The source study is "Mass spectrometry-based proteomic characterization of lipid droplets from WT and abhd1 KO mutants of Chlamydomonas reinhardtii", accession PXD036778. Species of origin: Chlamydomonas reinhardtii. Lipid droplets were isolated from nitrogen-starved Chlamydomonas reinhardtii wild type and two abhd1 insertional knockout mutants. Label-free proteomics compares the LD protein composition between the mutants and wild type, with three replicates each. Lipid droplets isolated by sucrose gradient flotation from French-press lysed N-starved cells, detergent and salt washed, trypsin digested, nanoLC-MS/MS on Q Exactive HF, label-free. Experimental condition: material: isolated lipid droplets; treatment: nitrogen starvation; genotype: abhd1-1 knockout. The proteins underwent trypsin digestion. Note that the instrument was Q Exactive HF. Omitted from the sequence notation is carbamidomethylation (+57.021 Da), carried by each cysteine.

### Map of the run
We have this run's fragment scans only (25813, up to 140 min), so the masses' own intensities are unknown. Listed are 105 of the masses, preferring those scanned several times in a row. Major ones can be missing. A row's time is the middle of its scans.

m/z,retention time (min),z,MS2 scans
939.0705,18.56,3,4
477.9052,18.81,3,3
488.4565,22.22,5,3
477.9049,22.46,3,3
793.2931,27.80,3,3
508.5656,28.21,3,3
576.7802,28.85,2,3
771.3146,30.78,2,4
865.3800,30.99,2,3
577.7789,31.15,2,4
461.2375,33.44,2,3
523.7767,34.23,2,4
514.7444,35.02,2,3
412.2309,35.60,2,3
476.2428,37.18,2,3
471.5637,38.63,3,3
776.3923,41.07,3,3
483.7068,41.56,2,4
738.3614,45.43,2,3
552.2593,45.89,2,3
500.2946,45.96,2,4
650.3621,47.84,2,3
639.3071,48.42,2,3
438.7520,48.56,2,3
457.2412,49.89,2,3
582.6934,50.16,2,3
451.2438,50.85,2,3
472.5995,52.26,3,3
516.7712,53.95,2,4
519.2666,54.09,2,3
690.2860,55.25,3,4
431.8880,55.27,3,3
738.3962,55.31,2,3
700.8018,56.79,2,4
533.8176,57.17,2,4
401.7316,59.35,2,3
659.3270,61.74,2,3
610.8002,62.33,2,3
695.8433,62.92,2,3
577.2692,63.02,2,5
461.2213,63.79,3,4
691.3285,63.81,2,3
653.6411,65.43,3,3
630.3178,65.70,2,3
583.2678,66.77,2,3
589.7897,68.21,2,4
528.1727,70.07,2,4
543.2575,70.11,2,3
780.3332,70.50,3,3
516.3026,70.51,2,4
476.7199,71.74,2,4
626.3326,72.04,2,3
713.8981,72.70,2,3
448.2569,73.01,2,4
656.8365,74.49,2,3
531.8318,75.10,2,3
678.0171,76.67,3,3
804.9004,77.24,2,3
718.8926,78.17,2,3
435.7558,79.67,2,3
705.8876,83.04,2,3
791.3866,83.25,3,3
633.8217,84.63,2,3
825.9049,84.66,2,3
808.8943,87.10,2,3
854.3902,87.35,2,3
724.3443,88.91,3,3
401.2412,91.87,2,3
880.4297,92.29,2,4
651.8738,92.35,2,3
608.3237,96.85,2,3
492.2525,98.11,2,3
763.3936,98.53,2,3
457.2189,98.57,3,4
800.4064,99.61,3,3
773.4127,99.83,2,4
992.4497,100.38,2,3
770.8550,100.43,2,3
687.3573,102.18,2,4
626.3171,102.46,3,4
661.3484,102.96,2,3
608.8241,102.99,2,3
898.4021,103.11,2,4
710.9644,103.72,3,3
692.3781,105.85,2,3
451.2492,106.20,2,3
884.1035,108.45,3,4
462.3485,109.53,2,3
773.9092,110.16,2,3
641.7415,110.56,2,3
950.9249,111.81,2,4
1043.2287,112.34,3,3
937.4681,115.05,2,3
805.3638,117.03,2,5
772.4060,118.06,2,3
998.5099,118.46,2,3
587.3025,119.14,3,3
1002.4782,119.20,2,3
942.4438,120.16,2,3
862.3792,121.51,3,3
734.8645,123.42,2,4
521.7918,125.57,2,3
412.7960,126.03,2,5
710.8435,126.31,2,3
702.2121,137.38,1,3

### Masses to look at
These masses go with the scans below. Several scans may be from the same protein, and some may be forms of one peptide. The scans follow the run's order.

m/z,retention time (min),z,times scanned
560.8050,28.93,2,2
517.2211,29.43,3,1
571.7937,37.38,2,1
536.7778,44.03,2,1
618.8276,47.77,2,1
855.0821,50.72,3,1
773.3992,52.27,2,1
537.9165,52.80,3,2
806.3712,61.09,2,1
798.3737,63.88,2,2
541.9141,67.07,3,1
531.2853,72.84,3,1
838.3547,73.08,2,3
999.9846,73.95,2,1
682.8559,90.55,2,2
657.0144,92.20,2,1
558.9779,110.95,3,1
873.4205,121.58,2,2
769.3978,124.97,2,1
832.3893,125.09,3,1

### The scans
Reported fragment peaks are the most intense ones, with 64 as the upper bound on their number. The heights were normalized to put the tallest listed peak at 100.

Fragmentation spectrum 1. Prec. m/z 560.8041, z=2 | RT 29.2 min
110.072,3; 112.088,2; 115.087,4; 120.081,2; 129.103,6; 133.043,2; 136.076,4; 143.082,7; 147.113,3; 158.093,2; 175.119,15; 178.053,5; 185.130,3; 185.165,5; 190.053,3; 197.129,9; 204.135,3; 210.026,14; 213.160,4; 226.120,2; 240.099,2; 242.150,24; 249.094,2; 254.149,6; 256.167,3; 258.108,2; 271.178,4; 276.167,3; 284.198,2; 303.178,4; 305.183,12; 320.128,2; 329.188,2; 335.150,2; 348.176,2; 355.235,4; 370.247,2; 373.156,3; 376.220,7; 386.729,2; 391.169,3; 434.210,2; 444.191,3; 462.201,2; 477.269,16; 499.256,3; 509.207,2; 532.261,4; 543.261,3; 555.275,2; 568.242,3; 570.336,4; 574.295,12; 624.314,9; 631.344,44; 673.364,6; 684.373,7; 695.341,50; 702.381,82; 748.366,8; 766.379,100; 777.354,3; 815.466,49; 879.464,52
Sequence: AAVLAAM[+15.9949]TATGK
Match confidence: secure
Source protein: Long-chain-fatty-acid--CoA ligase (CHLRE_03g182050v5, A8JH58)
Fragment matches:
766.379: y8
702.381: y8-CH4SO
879.464: y9
695.341: y7
815.466: y9-CH4SO
631.344: y7-CH4SO
242.150: b3
477.269: y5
305.183: y3
748.366: y8-H2O
143.082: b2
376.220: y4
129.103: y1-H2O
185.165: VL-CO internal
355.235: b4
213.160: VL internal
115.087: a2
204.135: y2
185.130: LA internal
147.113: y1
256.167: LAA internal
391.169: AAM[+15.9949]T internal
284.198: AVL internal
320.128: AM[+15.9949]T internal
348.176: y7^2

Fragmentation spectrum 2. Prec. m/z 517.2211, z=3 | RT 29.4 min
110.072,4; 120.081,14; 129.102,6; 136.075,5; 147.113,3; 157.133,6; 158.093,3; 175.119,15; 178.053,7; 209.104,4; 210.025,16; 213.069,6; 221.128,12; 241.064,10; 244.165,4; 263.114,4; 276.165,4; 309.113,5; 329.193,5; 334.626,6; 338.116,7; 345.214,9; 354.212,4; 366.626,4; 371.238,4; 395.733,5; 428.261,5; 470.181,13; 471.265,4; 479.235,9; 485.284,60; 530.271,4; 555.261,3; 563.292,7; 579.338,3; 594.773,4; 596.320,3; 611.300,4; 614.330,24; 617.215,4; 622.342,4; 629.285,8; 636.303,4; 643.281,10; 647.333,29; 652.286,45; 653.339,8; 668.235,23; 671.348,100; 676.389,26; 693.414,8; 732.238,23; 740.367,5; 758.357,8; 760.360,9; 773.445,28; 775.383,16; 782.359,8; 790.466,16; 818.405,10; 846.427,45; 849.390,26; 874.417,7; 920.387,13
Sequence: AHGM[+15.9949]GM[+15.9949]DFGEGGPVR
Match confidence: secure
Source protein: J domain-containing protein (CHLRE_04g213985v5, A0A2K3DT94)
Fragment matches:
671.348: y7
485.284: y5
614.330: y6
732.238: b7
175.119: y1
120.081: Imm-F
470.181: b5
818.405: y8
653.339: y7-H2O
428.261: y4
309.113: b6^2
209.104: b2
366.626: b7^2
110.072: Imm-H
617.215: b6
354.212: y3-NH3
371.238: y3
596.320: y6-H2O
158.093: y1-NH3

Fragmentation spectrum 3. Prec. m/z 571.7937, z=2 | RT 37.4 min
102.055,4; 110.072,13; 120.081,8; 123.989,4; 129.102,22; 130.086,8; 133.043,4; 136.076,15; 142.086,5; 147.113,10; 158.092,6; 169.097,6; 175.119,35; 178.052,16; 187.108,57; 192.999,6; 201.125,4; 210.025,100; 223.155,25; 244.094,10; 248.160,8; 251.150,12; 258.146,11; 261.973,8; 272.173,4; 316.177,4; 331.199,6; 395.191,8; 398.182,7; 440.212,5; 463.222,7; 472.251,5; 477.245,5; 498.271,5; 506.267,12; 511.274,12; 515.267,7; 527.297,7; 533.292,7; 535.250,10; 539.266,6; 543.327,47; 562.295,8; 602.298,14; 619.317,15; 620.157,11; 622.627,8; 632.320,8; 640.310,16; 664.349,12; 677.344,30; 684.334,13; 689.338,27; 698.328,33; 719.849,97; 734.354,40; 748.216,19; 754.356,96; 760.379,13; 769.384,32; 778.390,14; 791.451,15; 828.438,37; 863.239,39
Sequence: HIM[+15.9949]IENIEK
Match confidence: probable
Source protein: R-SNARE protein, VAMP71-family (CHLRE_06g278172v5, A0A2K3DP36)
Fragment matches:
754.356: b6
223.155: a2
129.102: y1-H2O
640.310: b5
110.072: Imm-H
251.150: b2
511.274: b4
258.146: y2-H2O
147.113: y1
130.086: y1-NH3
632.320: y5
398.182: b3
102.055: Imm-E

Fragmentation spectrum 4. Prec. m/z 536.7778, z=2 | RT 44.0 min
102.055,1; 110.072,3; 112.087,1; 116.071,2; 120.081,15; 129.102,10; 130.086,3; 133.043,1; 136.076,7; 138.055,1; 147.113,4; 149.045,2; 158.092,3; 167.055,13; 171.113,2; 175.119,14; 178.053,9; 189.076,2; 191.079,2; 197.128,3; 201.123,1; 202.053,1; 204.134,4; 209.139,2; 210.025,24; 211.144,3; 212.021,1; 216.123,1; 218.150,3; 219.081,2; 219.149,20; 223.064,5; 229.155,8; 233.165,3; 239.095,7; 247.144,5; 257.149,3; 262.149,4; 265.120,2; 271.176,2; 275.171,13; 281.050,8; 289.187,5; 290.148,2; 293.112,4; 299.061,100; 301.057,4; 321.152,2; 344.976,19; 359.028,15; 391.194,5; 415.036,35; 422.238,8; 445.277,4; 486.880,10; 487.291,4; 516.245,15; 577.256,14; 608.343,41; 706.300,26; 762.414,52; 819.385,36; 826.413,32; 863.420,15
Sequence: FVAM[+15.9949]YGVAAK
Match confidence: secure
Source protein: R-SNARE protein, VAMP71-family (CHLRE_06g278172v5, A0A2K3DP36)
Fragment matches:
762.414: y8-CH4SO
608.343: y6
826.413: y8
219.149: a2
120.081: Imm-F
129.102: y1-H2O
136.076: Imm-Y
289.187: y3
391.194: YGVA internal
247.144: b2
147.113: y1
445.277: y5
218.150: y2
130.086: y1-NH3
271.176: y3-H2O
201.123: y2-NH3

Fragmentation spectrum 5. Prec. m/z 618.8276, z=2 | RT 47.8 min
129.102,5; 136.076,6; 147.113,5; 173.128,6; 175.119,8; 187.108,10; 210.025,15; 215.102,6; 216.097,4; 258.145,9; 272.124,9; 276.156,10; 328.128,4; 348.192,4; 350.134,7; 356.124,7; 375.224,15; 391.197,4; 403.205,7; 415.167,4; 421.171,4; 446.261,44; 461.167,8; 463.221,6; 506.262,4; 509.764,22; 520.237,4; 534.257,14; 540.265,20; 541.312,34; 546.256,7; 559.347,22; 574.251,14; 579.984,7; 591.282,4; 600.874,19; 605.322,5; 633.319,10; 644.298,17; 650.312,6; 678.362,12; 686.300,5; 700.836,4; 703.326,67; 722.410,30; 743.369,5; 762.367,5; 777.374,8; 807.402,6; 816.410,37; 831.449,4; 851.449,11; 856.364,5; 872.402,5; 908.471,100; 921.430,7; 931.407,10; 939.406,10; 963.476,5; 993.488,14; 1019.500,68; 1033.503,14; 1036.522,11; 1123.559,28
Sequence: LSQGEYIAVEK
Match confidence: secure
Source protein: Long-chain-fatty-acid--CoA ligase (CHLRE_03g182050v5, A8JH58)
Fragment matches:
908.471: y8
1019.500: y9-NH3
446.261: y4
722.410: y6
1123.559: y10
559.347: y5
509.764: y9-H2O^2
375.224: y3
1036.522: y9
851.449: y7
276.156: y2
258.145: y2-H2O
350.134: GEY internal
136.076: Imm-Y
463.221: GEYI internal
173.128: a2
129.102: y1-H2O
147.113: y1
348.192: YIA internal
216.097: SQ internal
Looks chimeric with: DVGFIYHNNR (2+, m/z 617.80): y1 175.119, b2 215.102, b3 272.124, y3 403.205, y4 540.265, y5 703.326, y6 816.410, y7 963.476

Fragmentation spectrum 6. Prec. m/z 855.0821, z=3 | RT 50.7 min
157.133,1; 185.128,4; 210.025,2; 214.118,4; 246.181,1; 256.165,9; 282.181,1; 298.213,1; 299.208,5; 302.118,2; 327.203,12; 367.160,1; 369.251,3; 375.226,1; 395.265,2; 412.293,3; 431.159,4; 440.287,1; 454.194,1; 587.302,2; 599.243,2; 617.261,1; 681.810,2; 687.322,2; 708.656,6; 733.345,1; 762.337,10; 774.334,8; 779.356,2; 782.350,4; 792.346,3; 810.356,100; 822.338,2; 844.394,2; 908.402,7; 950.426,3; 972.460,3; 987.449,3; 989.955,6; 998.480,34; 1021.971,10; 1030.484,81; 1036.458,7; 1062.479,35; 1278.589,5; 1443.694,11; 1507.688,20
Sequence: IAAALPGM[+15.9949]ESVTQNKQEQM[+15.9949]EEVK
Match confidence: secure
Source protein: Uncharacterized protein (CHLRE_01g047550v5, A8HN42)
Fragment matches:
1030.484: b19^2
1062.479: y18^2
1507.688: y12
327.203: b4
1021.971: b19-NH3^2
762.337: y6-NH3
256.165: b3
1036.458: y8
908.402: y7
299.208: a4
1278.589: y10
214.118: AAA internal
185.128: b2
431.159: PGM[+15.9949]E internal
412.293: a5
972.460: y8-CH4SO
779.356: y6
587.302: y5-CH4SO
302.118: PGM[+15.9949] internal
440.287: b5
157.133: a2
246.181: y2
617.261: PGM[+15.9949]ESV internal
375.226: y3
282.181: ALP internal

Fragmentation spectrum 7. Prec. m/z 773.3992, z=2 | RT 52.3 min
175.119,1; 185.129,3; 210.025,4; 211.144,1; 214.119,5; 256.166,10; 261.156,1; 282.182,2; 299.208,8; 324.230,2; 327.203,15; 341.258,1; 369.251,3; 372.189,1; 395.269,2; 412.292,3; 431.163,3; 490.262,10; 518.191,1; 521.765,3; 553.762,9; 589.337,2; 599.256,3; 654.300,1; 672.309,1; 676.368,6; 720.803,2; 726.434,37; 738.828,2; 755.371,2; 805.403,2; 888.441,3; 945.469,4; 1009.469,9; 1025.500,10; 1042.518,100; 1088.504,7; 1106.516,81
Against scan 6, the neutral mass is about 1017.44 Da lighter. The peaks in common include scan 6's b2, b3 and b4. Shifted by that mass, divided by the ion's charge: that scan's y10 to 261.156 (y2 here), y18^2 to 553.762 (y10^2 here).
Sequence: IAAALPGM[+15.9949]ESVTQNK
Match confidence: secure
Source protein: Uncharacterized protein (CHLRE_01g047550v5, A8HN42)
Fragment matches:
1042.518: y10-CH4SO
1106.516: y10
327.203: b4
490.262: y4
256.166: b3
1009.469: y9
553.762: y10^2
299.208: a4
1088.504: y10-H2O
676.368: y6
214.119: AAA internal
945.469: y9-CH4SO
185.129: b2
431.163: PGM[+15.9949]E internal
888.441: y8-CH4SO
521.765: y10-CH4SO^2
805.403: y7
282.182: ALP internal
589.337: y5
261.156: y2
372.189: y3-NH3
211.144: LP internal
518.191: PGM[+15.9949]ES internal

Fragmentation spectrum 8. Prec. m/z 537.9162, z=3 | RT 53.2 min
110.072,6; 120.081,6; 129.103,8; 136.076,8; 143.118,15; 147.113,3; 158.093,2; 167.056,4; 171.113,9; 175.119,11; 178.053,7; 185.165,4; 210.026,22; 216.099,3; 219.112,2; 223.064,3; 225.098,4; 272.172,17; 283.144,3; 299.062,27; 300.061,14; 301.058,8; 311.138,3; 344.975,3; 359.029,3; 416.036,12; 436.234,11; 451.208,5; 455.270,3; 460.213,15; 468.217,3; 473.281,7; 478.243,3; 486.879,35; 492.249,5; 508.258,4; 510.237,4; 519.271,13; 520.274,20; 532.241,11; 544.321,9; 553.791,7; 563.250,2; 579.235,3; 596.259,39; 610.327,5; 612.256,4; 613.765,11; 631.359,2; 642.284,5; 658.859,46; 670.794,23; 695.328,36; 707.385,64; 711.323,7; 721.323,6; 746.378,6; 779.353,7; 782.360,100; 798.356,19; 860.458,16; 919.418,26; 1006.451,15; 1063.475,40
Sequence: unassigned

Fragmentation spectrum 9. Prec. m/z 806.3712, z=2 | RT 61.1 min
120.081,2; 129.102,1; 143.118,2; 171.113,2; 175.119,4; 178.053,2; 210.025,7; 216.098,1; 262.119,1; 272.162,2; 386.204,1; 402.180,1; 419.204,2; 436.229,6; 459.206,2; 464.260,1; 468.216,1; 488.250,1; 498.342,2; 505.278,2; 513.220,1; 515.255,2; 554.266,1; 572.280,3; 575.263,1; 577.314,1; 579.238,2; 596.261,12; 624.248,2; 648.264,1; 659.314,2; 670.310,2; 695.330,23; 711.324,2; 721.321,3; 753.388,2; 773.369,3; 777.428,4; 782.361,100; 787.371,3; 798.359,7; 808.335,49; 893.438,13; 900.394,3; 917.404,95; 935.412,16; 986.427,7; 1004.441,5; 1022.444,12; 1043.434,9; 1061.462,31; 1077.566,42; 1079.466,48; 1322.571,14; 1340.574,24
Sequence: GLTGGFGSH[+15.9949]SVCGGFR
Match confidence: favoured
Fragment matches:
782.361: y7
917.404: b10
1079.466: y10
1061.462: y10-H2O
1340.574: y13
695.330: y6
935.412: y8
1322.571: y13-H2O
1022.444: y9
596.261: y5
436.229: y4
1004.441: y9-H2O
175.119: y1
721.321: y14^2
572.280: b7-H2O
515.255: b6-H2O
171.113: b2
459.206: b10^2
143.118: a2
419.204: y4-NH3
659.314: b8-H2O
579.238: y5-NH3
272.162: b3
120.081: Imm-F
216.098: TGG internal
386.204: b5
262.119: GGF internal
468.216: y8^2

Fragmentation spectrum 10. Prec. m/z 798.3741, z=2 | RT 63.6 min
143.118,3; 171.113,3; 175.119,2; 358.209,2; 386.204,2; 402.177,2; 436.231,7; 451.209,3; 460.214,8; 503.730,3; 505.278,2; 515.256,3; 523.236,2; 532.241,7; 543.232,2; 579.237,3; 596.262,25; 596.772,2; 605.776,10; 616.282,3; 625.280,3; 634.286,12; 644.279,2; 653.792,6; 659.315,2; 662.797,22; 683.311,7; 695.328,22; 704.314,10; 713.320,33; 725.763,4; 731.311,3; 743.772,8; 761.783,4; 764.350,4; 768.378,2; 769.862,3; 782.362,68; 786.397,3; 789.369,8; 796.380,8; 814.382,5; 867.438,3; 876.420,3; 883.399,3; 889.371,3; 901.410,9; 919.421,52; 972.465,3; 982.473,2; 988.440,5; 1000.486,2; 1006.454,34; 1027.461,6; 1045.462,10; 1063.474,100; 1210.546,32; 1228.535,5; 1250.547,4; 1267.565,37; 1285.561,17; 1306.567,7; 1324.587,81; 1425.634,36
Sequence: GLTGGFGSHSVCGGFR
Match confidence: secure
Fragment matches:
1063.474: y10
1324.587: y13
782.362: y7
919.421: y8
1267.565: y12
1425.634: y14
1006.454: y9
713.320: y14^2
1210.546: y11
596.262: y5
662.797: y13^2
695.328: y6
634.286: y12^2
605.776: y11^2
704.314: y14-H2O^2
1045.462: y10-H2O
901.410: b10
796.380: b9-H2O
460.214: y8^2
789.369: p-H2O^2
1306.567: y13-H2O
532.241: y10^2
436.231: y4
653.792: y13-H2O^2
988.440: y9-H2O
814.382: b9
764.350: y7-H2O
1250.547: y12-NH3
625.280: y12-H2O^2
503.730: y9^2
143.118: a2
769.862: y15^2
883.399: b10-H2O
579.237: y5-NH3
171.113: b2
451.209: b10^2
523.236: y10-H2O^2
1000.486: b11
982.473: b11-H2O
659.315: b8-H2O
386.204: b5
175.119: y1
596.772: y11-H2O^2
358.209: a5

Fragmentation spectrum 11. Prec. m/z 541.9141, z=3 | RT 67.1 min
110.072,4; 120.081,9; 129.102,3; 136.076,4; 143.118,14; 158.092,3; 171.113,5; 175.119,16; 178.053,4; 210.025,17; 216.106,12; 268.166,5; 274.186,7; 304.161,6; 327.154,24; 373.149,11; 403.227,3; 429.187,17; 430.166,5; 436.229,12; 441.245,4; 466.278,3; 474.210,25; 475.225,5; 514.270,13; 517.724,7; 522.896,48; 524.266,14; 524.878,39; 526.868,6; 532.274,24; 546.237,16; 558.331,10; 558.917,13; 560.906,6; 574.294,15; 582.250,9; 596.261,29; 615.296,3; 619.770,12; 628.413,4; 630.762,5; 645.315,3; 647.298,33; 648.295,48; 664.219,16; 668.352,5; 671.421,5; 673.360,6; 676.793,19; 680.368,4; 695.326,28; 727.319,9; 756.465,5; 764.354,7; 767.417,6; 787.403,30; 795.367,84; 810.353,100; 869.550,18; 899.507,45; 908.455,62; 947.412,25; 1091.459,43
Relative to scan 10, the neutral mass is about 27.99 Da heavier. Recurring here: that scan's b2, y1, y4, y5 and y6. Shifted by that mass, divided by the ion's charge: that scan's y7 to 810.353, y8 to 947.412, y8^2 to 474.210, y9^2 to 517.724, y10 to 1091.459.
Sequence: GLTGGFGSHS[+27.9949]VCGGFR
Match confidence: probable
Fragment matches:
810.353: y7
1091.459: y10
596.261: y5
695.326: y6
474.210: y8^2
947.412: y8
676.793: y13^2
429.187: FGSH internal
175.119: y1
546.237: y10^2
143.118: a2
619.770: y11^2
436.229: y4
120.081: Imm-F
727.319: y14^2
517.724: y9^2
171.113: b2
110.072: Imm-H
158.092: y1-NH3

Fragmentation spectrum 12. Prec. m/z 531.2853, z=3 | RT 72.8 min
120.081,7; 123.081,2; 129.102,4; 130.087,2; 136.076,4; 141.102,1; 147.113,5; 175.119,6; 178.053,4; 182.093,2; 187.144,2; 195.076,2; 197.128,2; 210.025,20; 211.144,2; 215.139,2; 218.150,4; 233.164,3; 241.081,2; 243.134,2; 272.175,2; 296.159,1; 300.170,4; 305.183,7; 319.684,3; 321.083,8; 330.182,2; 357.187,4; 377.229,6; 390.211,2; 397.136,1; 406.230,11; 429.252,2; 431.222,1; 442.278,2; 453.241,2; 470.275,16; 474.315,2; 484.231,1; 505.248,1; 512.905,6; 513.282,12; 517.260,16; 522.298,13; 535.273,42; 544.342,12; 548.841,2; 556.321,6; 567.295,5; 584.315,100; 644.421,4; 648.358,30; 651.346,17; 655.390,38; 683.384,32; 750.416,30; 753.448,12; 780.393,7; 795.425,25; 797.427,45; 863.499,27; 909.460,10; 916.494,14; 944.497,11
Sequence: ARELNVNFIETSAK
Match confidence: secure
Source protein: Uncharacterized protein (CHLRE_01g047550v5, A8HN42)
Fragment matches:
584.315: b5
797.427: b7
535.273: y5
655.390: a6
683.384: b6
648.358: y6
795.425: y7
517.260: y5-H2O
470.275: b4
513.282: RELN internal
406.230: y4
944.497: b8
120.081: Imm-F
305.183: y3
556.321: a5
567.295: b5-NH3
147.113: y1
129.102: y1-H2O
357.187: b3
218.150: y2
130.087: y1-NH3
215.139: EL-CO internal
243.134: EL internal
442.278: a4
390.211: b7-H2O^2
453.241: b4-NH3

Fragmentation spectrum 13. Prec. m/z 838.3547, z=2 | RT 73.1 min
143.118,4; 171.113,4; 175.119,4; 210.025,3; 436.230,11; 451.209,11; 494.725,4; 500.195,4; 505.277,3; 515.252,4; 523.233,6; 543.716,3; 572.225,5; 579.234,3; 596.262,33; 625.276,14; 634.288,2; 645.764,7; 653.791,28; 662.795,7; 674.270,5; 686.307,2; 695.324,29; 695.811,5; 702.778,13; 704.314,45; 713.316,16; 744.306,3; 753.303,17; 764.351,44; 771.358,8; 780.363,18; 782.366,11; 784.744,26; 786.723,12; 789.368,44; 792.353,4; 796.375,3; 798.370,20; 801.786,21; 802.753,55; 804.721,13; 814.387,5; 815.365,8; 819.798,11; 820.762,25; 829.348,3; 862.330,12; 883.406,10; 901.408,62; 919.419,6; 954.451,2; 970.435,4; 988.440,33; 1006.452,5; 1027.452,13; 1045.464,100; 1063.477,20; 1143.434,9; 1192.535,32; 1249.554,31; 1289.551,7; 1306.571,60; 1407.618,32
Compared with scan 10, this peptide measures about 79.96 Da heavier. The peaks in common include scan 10's b2, b9, y1, y4, y5 and y6. Shifted by that mass, divided by the ion's charge: that scan's y7 to 862.330, y8^2 to 500.195, y9^2 to 543.716, y10 to 1143.434, y10^2 to 572.225.
Sequence: GLTGGFGSHS[+79.9663]VCGGFR
Match confidence: secure
Fragment matches:
1045.464: y10-H3PO4
901.408: y8-H3PO4
1306.571: y13-H3PO4
704.314: y14-H3PO4^2
789.368: p-H3PO4^2
764.351: y7-H3PO4
988.440: y9-H3PO4
596.262: y5
1407.618: y14-H3PO4
1192.535: y11-H3PO4
1249.554: y12-H3PO4
695.324: y6
653.791: y13-H3PO4^2
753.303: y14^2
625.276: y12-H3PO4^2
702.778: y13^2
862.330: y7
451.209: y8-H3PO4^2
436.230: y4
883.406: b10-H3PO4
1143.434: y10
645.764: y11^2
523.233: y10-H3PO4^2
572.225: y10^2
814.387: b9
674.270: y12^2
494.725: y9-H3PO4^2
500.195: y8^2
143.118: a2
171.113: b2
175.119: y1
744.306: y14-H2O^2
829.348: p-H2O^2
543.716: y9^2
796.375: b9-H2O
579.234: y5-NH3

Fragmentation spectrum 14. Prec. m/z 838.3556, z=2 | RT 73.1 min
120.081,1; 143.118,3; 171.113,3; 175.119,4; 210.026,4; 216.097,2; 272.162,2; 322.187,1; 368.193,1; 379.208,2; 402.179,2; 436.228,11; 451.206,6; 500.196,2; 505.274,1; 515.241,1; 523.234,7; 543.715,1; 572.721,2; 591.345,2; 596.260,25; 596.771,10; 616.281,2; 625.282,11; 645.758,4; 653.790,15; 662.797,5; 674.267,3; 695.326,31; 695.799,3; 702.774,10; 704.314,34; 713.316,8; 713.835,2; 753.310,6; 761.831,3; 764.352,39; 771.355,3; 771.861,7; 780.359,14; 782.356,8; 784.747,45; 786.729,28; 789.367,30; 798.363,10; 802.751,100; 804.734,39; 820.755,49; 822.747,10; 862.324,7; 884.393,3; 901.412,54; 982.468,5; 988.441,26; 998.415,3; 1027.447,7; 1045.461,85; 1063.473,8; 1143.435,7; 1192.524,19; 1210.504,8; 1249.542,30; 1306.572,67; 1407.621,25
Same precursor as scan 13 and at about the same time. Shared peaks include that scan's y7, y8^2, y9^2, y10, y11^2, y12^2, y13^2 and y14^2.
Sequence: GLTGGFGSHS[+79.9663]VCGGFR
Match confidence: secure
Fragment matches:
1045.461: y10-H3PO4
1306.572: y13-H3PO4
901.412: y8-H3PO4
764.352: y7-H3PO4
704.314: y14-H3PO4^2
695.326: y6
1249.542: y12-H3PO4
789.367: p-H3PO4^2
988.441: y9-H3PO4
596.260: y5
1407.621: y14-H3PO4
1192.524: y11-H3PO4
653.790: y13-H3PO4^2
625.282: y12-H3PO4^2
436.228: y4
596.771: y11-H3PO4^2
702.774: y13^2
523.234: y10-H3PO4^2
862.324: y7
1143.435: y10
451.206: y8-H3PO4^2
753.310: y14^2
982.468: b11-H3PO4
175.119: y1
645.758: y11^2
143.118: a2
674.267: y12^2
171.113: b2
500.196: y8^2
379.208: y3
272.162: b3
216.097: TGG internal
120.081: Imm-F
368.193: b5-H2O
543.715: y9^2
322.187: y2

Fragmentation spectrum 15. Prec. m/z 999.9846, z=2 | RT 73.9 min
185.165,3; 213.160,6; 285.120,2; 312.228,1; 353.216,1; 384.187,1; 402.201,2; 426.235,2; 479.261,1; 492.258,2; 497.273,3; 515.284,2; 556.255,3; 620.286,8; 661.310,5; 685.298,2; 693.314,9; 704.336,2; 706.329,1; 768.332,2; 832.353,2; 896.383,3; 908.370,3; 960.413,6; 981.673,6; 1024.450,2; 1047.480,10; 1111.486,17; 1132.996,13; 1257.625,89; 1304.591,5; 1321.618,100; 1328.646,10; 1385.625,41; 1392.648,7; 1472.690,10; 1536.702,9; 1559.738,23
Sequence: VLVSGSAPLSQQM[+15.9949]ESFM[+15.9949]R
Match confidence: probable
Source protein: Long-chain-fatty-acid--CoA ligase (CHLRE_03g182050v5, A8JH58)
Fragment matches:
1321.618: y11-CH4SO
1385.625: y11
1111.486: y9-CH4SO
693.314: y11^2
213.160: b2
661.310: y11-CH4SO^2
556.255: y4
185.165: a2
1024.450: y8-CH4SO
768.332: y6-CH4SO
492.258: y4-CH4SO
685.298: y5
312.228: b3

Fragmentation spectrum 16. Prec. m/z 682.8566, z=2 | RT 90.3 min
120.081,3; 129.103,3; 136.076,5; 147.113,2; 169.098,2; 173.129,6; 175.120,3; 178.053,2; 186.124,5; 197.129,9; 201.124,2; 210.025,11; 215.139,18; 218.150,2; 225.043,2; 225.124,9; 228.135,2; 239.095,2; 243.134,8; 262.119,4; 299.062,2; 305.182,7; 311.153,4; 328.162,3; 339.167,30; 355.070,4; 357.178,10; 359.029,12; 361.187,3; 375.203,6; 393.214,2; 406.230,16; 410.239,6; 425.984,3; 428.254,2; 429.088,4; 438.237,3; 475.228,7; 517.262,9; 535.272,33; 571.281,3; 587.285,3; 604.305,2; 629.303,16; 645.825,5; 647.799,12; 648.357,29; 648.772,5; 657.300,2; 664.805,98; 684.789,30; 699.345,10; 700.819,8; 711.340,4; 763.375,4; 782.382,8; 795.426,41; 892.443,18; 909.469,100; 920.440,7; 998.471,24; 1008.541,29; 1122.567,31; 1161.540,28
Compared with scan 12, this peptide measures about 227.14 Da lighter. Recurring here: scan 12's y1, y2, y3, y4, y5, y6 and y7. Shifted by that mass: that scan's b4 to 243.134 (b2 here), b5 to 357.178 (b3 here).
Sequence: ELNVNFIETSAK
Match confidence: secure
Source protein: Uncharacterized protein (CHLRE_01g047550v5, A8HN42)
Fragment matches:
909.469: y8
795.426: y7
535.272: y5
339.167: b3-H2O
648.357: y6
1008.541: y9
215.139: a2
892.443: y8-NH3
406.230: y4
357.178: b3
699.345: b6-H2O
225.124: b2-H2O
517.262: y5-H2O
243.134: b2
475.228: NVNF internal
305.182: y3
375.203: NFI internal
262.119: NF internal
438.237: b4-H2O
129.103: y1-H2O
328.162: NVN internal
361.187: VNF internal
120.081: Imm-F
201.124: y2-NH3
147.113: y1
218.150: y2
228.135: LN internal

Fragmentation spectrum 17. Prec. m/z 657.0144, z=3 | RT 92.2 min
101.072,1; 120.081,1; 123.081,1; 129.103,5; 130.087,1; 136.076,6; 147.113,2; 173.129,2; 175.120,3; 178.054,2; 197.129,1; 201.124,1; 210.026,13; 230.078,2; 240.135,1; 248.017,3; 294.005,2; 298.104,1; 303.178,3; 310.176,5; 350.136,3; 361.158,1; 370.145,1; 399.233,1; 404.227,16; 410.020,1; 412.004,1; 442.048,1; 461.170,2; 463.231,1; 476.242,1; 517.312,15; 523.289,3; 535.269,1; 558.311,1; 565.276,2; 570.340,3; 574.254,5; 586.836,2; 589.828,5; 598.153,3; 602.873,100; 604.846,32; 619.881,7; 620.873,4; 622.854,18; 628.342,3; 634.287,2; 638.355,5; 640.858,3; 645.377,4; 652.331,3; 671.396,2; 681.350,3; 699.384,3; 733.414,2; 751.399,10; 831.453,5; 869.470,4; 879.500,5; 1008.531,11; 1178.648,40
Compared with scan 5, this peptide measures about 732.38 Da heavier. The peaks in common include scan 5's y1. Shifted by that mass: scan 5's y2 to 1008.531 (y8 here), y4 to 1178.648 (y10 here).
Sequence: LSQGEYIAVEKVENVYK
Match confidence: secure
Source protein: Long-chain-fatty-acid--CoA ligase (CHLRE_03g182050v5, A8JH58)
Fragment matches:
1178.648: y10
1008.531: y8
751.399: y6
136.076: Imm-Y
129.103: y1-H2O
879.500: y7
310.176: y2
589.828: y10^2
350.136: GEY internal
652.331: y5
523.289: y4
173.129: a2
147.113: y1
201.124: b2
101.072: Imm-Q
130.087: y1-NH3

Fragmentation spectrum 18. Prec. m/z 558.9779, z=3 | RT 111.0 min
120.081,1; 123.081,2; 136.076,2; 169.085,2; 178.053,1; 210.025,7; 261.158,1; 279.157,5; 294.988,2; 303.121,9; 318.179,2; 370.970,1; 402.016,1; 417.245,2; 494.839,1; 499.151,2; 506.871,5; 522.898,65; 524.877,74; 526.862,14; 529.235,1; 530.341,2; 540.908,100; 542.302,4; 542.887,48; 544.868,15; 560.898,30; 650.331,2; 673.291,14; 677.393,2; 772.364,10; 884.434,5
Sequence: TERGNDVIIFLVGNK
Match confidence: probable
Source protein: Uncharacterized protein (CHLRE_01g047550v5, A8HN42)
Fragment matches:
673.291: b6
772.364: b7
677.393: y6
318.179: y3
417.245: y4
261.158: y2
120.081: Imm-F

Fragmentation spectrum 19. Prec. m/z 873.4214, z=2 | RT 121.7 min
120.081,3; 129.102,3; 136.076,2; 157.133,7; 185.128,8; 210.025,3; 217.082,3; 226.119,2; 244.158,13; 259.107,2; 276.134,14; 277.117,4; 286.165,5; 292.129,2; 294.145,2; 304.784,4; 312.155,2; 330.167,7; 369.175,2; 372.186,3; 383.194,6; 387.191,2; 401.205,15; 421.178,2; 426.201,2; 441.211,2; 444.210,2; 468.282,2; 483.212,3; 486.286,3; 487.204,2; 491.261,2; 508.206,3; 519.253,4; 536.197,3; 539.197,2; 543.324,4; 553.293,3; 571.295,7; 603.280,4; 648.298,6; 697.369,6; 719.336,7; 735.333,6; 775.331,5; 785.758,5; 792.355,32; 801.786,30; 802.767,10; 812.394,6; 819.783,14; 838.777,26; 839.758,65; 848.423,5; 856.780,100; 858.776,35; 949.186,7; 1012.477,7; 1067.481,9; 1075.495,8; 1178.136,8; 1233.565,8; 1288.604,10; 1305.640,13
Sequence: ALTDLGYAEDKQFQF
Match confidence: secure
Source protein: NADH-cytochrome b5 reductase (CHLRE_03g145547v5, A0A2K3DVA5)
Fragment matches:
401.205: b4
276.134: y2-H2O
1305.640: b12
1288.604: b12-NH3
185.128: b2
157.133: a2
1012.477: y8
383.194: b4-H2O
697.369: y5
812.394: y6
277.117: y2-NH3
120.081: Imm-F
553.293: b6-H2O
136.076: Imm-Y
294.145: y2
441.211: y3

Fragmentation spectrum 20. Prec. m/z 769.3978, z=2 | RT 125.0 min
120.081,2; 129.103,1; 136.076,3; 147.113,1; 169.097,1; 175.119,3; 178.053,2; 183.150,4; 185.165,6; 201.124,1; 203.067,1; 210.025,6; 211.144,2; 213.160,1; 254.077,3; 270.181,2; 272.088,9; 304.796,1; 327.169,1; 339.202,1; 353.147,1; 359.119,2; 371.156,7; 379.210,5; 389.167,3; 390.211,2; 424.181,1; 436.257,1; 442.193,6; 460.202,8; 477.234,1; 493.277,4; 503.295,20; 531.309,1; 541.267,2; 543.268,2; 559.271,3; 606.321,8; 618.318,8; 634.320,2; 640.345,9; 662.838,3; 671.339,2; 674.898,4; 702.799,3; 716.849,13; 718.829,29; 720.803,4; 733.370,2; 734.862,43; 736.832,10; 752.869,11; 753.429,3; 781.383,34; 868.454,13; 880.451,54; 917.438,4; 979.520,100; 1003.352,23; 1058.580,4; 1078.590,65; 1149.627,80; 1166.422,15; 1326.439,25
Sequence: DSSVAVVVYDITNR
Match confidence: secure
Source protein: Uncharacterized protein (CHLRE_01g047550v5, A8HN42)
Fragment matches:
979.520: y8
1149.627: y10
1078.590: y9
880.451: y7
781.383: y6
503.295: y4
272.088: b3-H2O
460.202: b5
618.318: y5
371.156: b4-H2O
442.193: b5-H2O
389.167: b4
175.119: y1
136.076: Imm-Y
559.271: b6
541.267: b6-H2O
390.211: y3
270.181: VAV internal
477.234: VVYD internal
203.067: b2

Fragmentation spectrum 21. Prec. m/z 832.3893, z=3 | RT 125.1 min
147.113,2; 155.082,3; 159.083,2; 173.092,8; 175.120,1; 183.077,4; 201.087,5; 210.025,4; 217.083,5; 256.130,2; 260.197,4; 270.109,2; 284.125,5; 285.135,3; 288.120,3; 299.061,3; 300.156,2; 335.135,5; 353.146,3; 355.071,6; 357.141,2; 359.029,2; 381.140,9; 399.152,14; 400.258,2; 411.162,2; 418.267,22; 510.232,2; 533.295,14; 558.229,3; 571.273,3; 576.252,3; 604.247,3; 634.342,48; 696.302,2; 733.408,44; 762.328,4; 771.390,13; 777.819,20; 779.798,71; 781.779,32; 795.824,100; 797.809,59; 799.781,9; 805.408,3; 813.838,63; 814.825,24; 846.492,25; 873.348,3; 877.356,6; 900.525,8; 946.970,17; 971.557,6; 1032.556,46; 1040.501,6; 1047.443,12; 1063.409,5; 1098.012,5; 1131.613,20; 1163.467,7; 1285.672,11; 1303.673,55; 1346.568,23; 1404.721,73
Sequence: EATDADGFFHTGDVGELVTDGTLK
Match confidence: secure
Source protein: Long-chain-fatty-acid--CoA ligase (CHLRE_03g182050v5, A8JH58)
Fragment matches:
1404.721: y14
1303.673: y13
634.342: y6
1032.556: y10
733.408: y7
846.492: y8
418.267: y4
1131.613: y11
946.970: y18^2
399.152: b4-H2O
533.295: y5
771.390: y15^2
1285.672: y13-H2O
173.092: a2
284.125: b3-H2O
201.087: b2
217.083: TD internal
260.197: y2
183.077: b2-H2O
285.135: FH internal
288.120: ATD internal
411.162: HTGD internal
300.156: GEL internal
270.109: ATD-H2O internal
400.258: y4-H2O
147.113: y1

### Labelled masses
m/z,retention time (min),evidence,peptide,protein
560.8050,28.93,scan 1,AAVLAAM[+15.9949]TATGK,Long-chain-fatty-acid--CoA ligase (A8JH58)
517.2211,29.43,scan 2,AHGM[+15.9949]GM[+15.9949]DFGEGGPVR,J domain-containing protein (A0A2K3DT94)
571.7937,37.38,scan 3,HIM[+15.9949]IENIEK,"R-SNARE protein, VAMP71-family (A0A2K3DP36)"
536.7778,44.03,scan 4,FVAM[+15.9949]YGVAAK,"R-SNARE protein, VAMP71-family (A0A2K3DP36)"
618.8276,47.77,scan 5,LSQGEYIAVEK,Long-chain-fatty-acid--CoA ligase (A8JH58)
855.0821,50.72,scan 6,IAAALPGM[+15.9949]ESVTQNKQEQM[+15.9949]EEVK,Uncharacterized protein (A8HN42)
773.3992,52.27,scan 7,IAAALPGM[+15.9949]ESVTQNK,Uncharacterized protein (A8HN42)
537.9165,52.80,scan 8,unknown,-
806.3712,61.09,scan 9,GLTGGFGSH[+15.9949]SVCGGFR (uncertain),-
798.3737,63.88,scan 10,GLTGGFGSHSVCGGFR,-
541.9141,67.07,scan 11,GLTGGFGSHS[+27.9949]VCGGFR,-
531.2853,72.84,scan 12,ARELNVNFIETSAK,Uncharacterized protein (A8HN42)
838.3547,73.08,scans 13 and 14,GLTGGFGSHS[+79.9663]VCGGFR,-
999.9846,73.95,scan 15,VLVSGSAPLSQQM[+15.9949]ESFM[+15.9949]R,Long-chain-fatty-acid--CoA ligase (A8JH58)
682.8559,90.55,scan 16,ELNVNFIETSAK,Uncharacterized protein (A8HN42)
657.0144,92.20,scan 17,LSQGEYIAVEKVENVYK,Long-chain-fatty-acid--CoA ligase (A8JH58)
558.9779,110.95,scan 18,TERGNDVIIFLVGNK,Uncharacterized protein (A8HN42)
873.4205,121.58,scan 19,ALTDLGYAEDKQFQF,NADH-cytochrome b5 reductase (A0A2K3DVA5)
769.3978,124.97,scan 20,DSSVAVVVYDITNR,Uncharacterized protein (A8HN42)
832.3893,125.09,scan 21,EATDADGFFHTGDVGELVTDGTLK,Long-chain-fatty-acid--CoA ligase (A8JH58)

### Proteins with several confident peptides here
- Scans 1, 5, 15, 17 and 21: 5 peptides of Long-chain-fatty-acid--CoA ligase (CHLRE_03g182050v5, A8JH58). These scans cover residues 382-399, 483-506, 517-533 and 587-598 of its 667 residues.
- Scans 3 and 4: 2 peptides of R-SNARE protein, VAMP71-family (CHLRE_06g278172v5, A0A2K3DP36). These scans cover residues 90-99 and 141-149 of its 219 residues.
- Scans 6, 7, 12, 16, 18 and 20: 6 peptides of Uncharacterized protein (CHLRE_01g047550v5, A8HN42). These scans cover residues 83-96, 111-125, 143-156 and 168-190 of its 211 residues.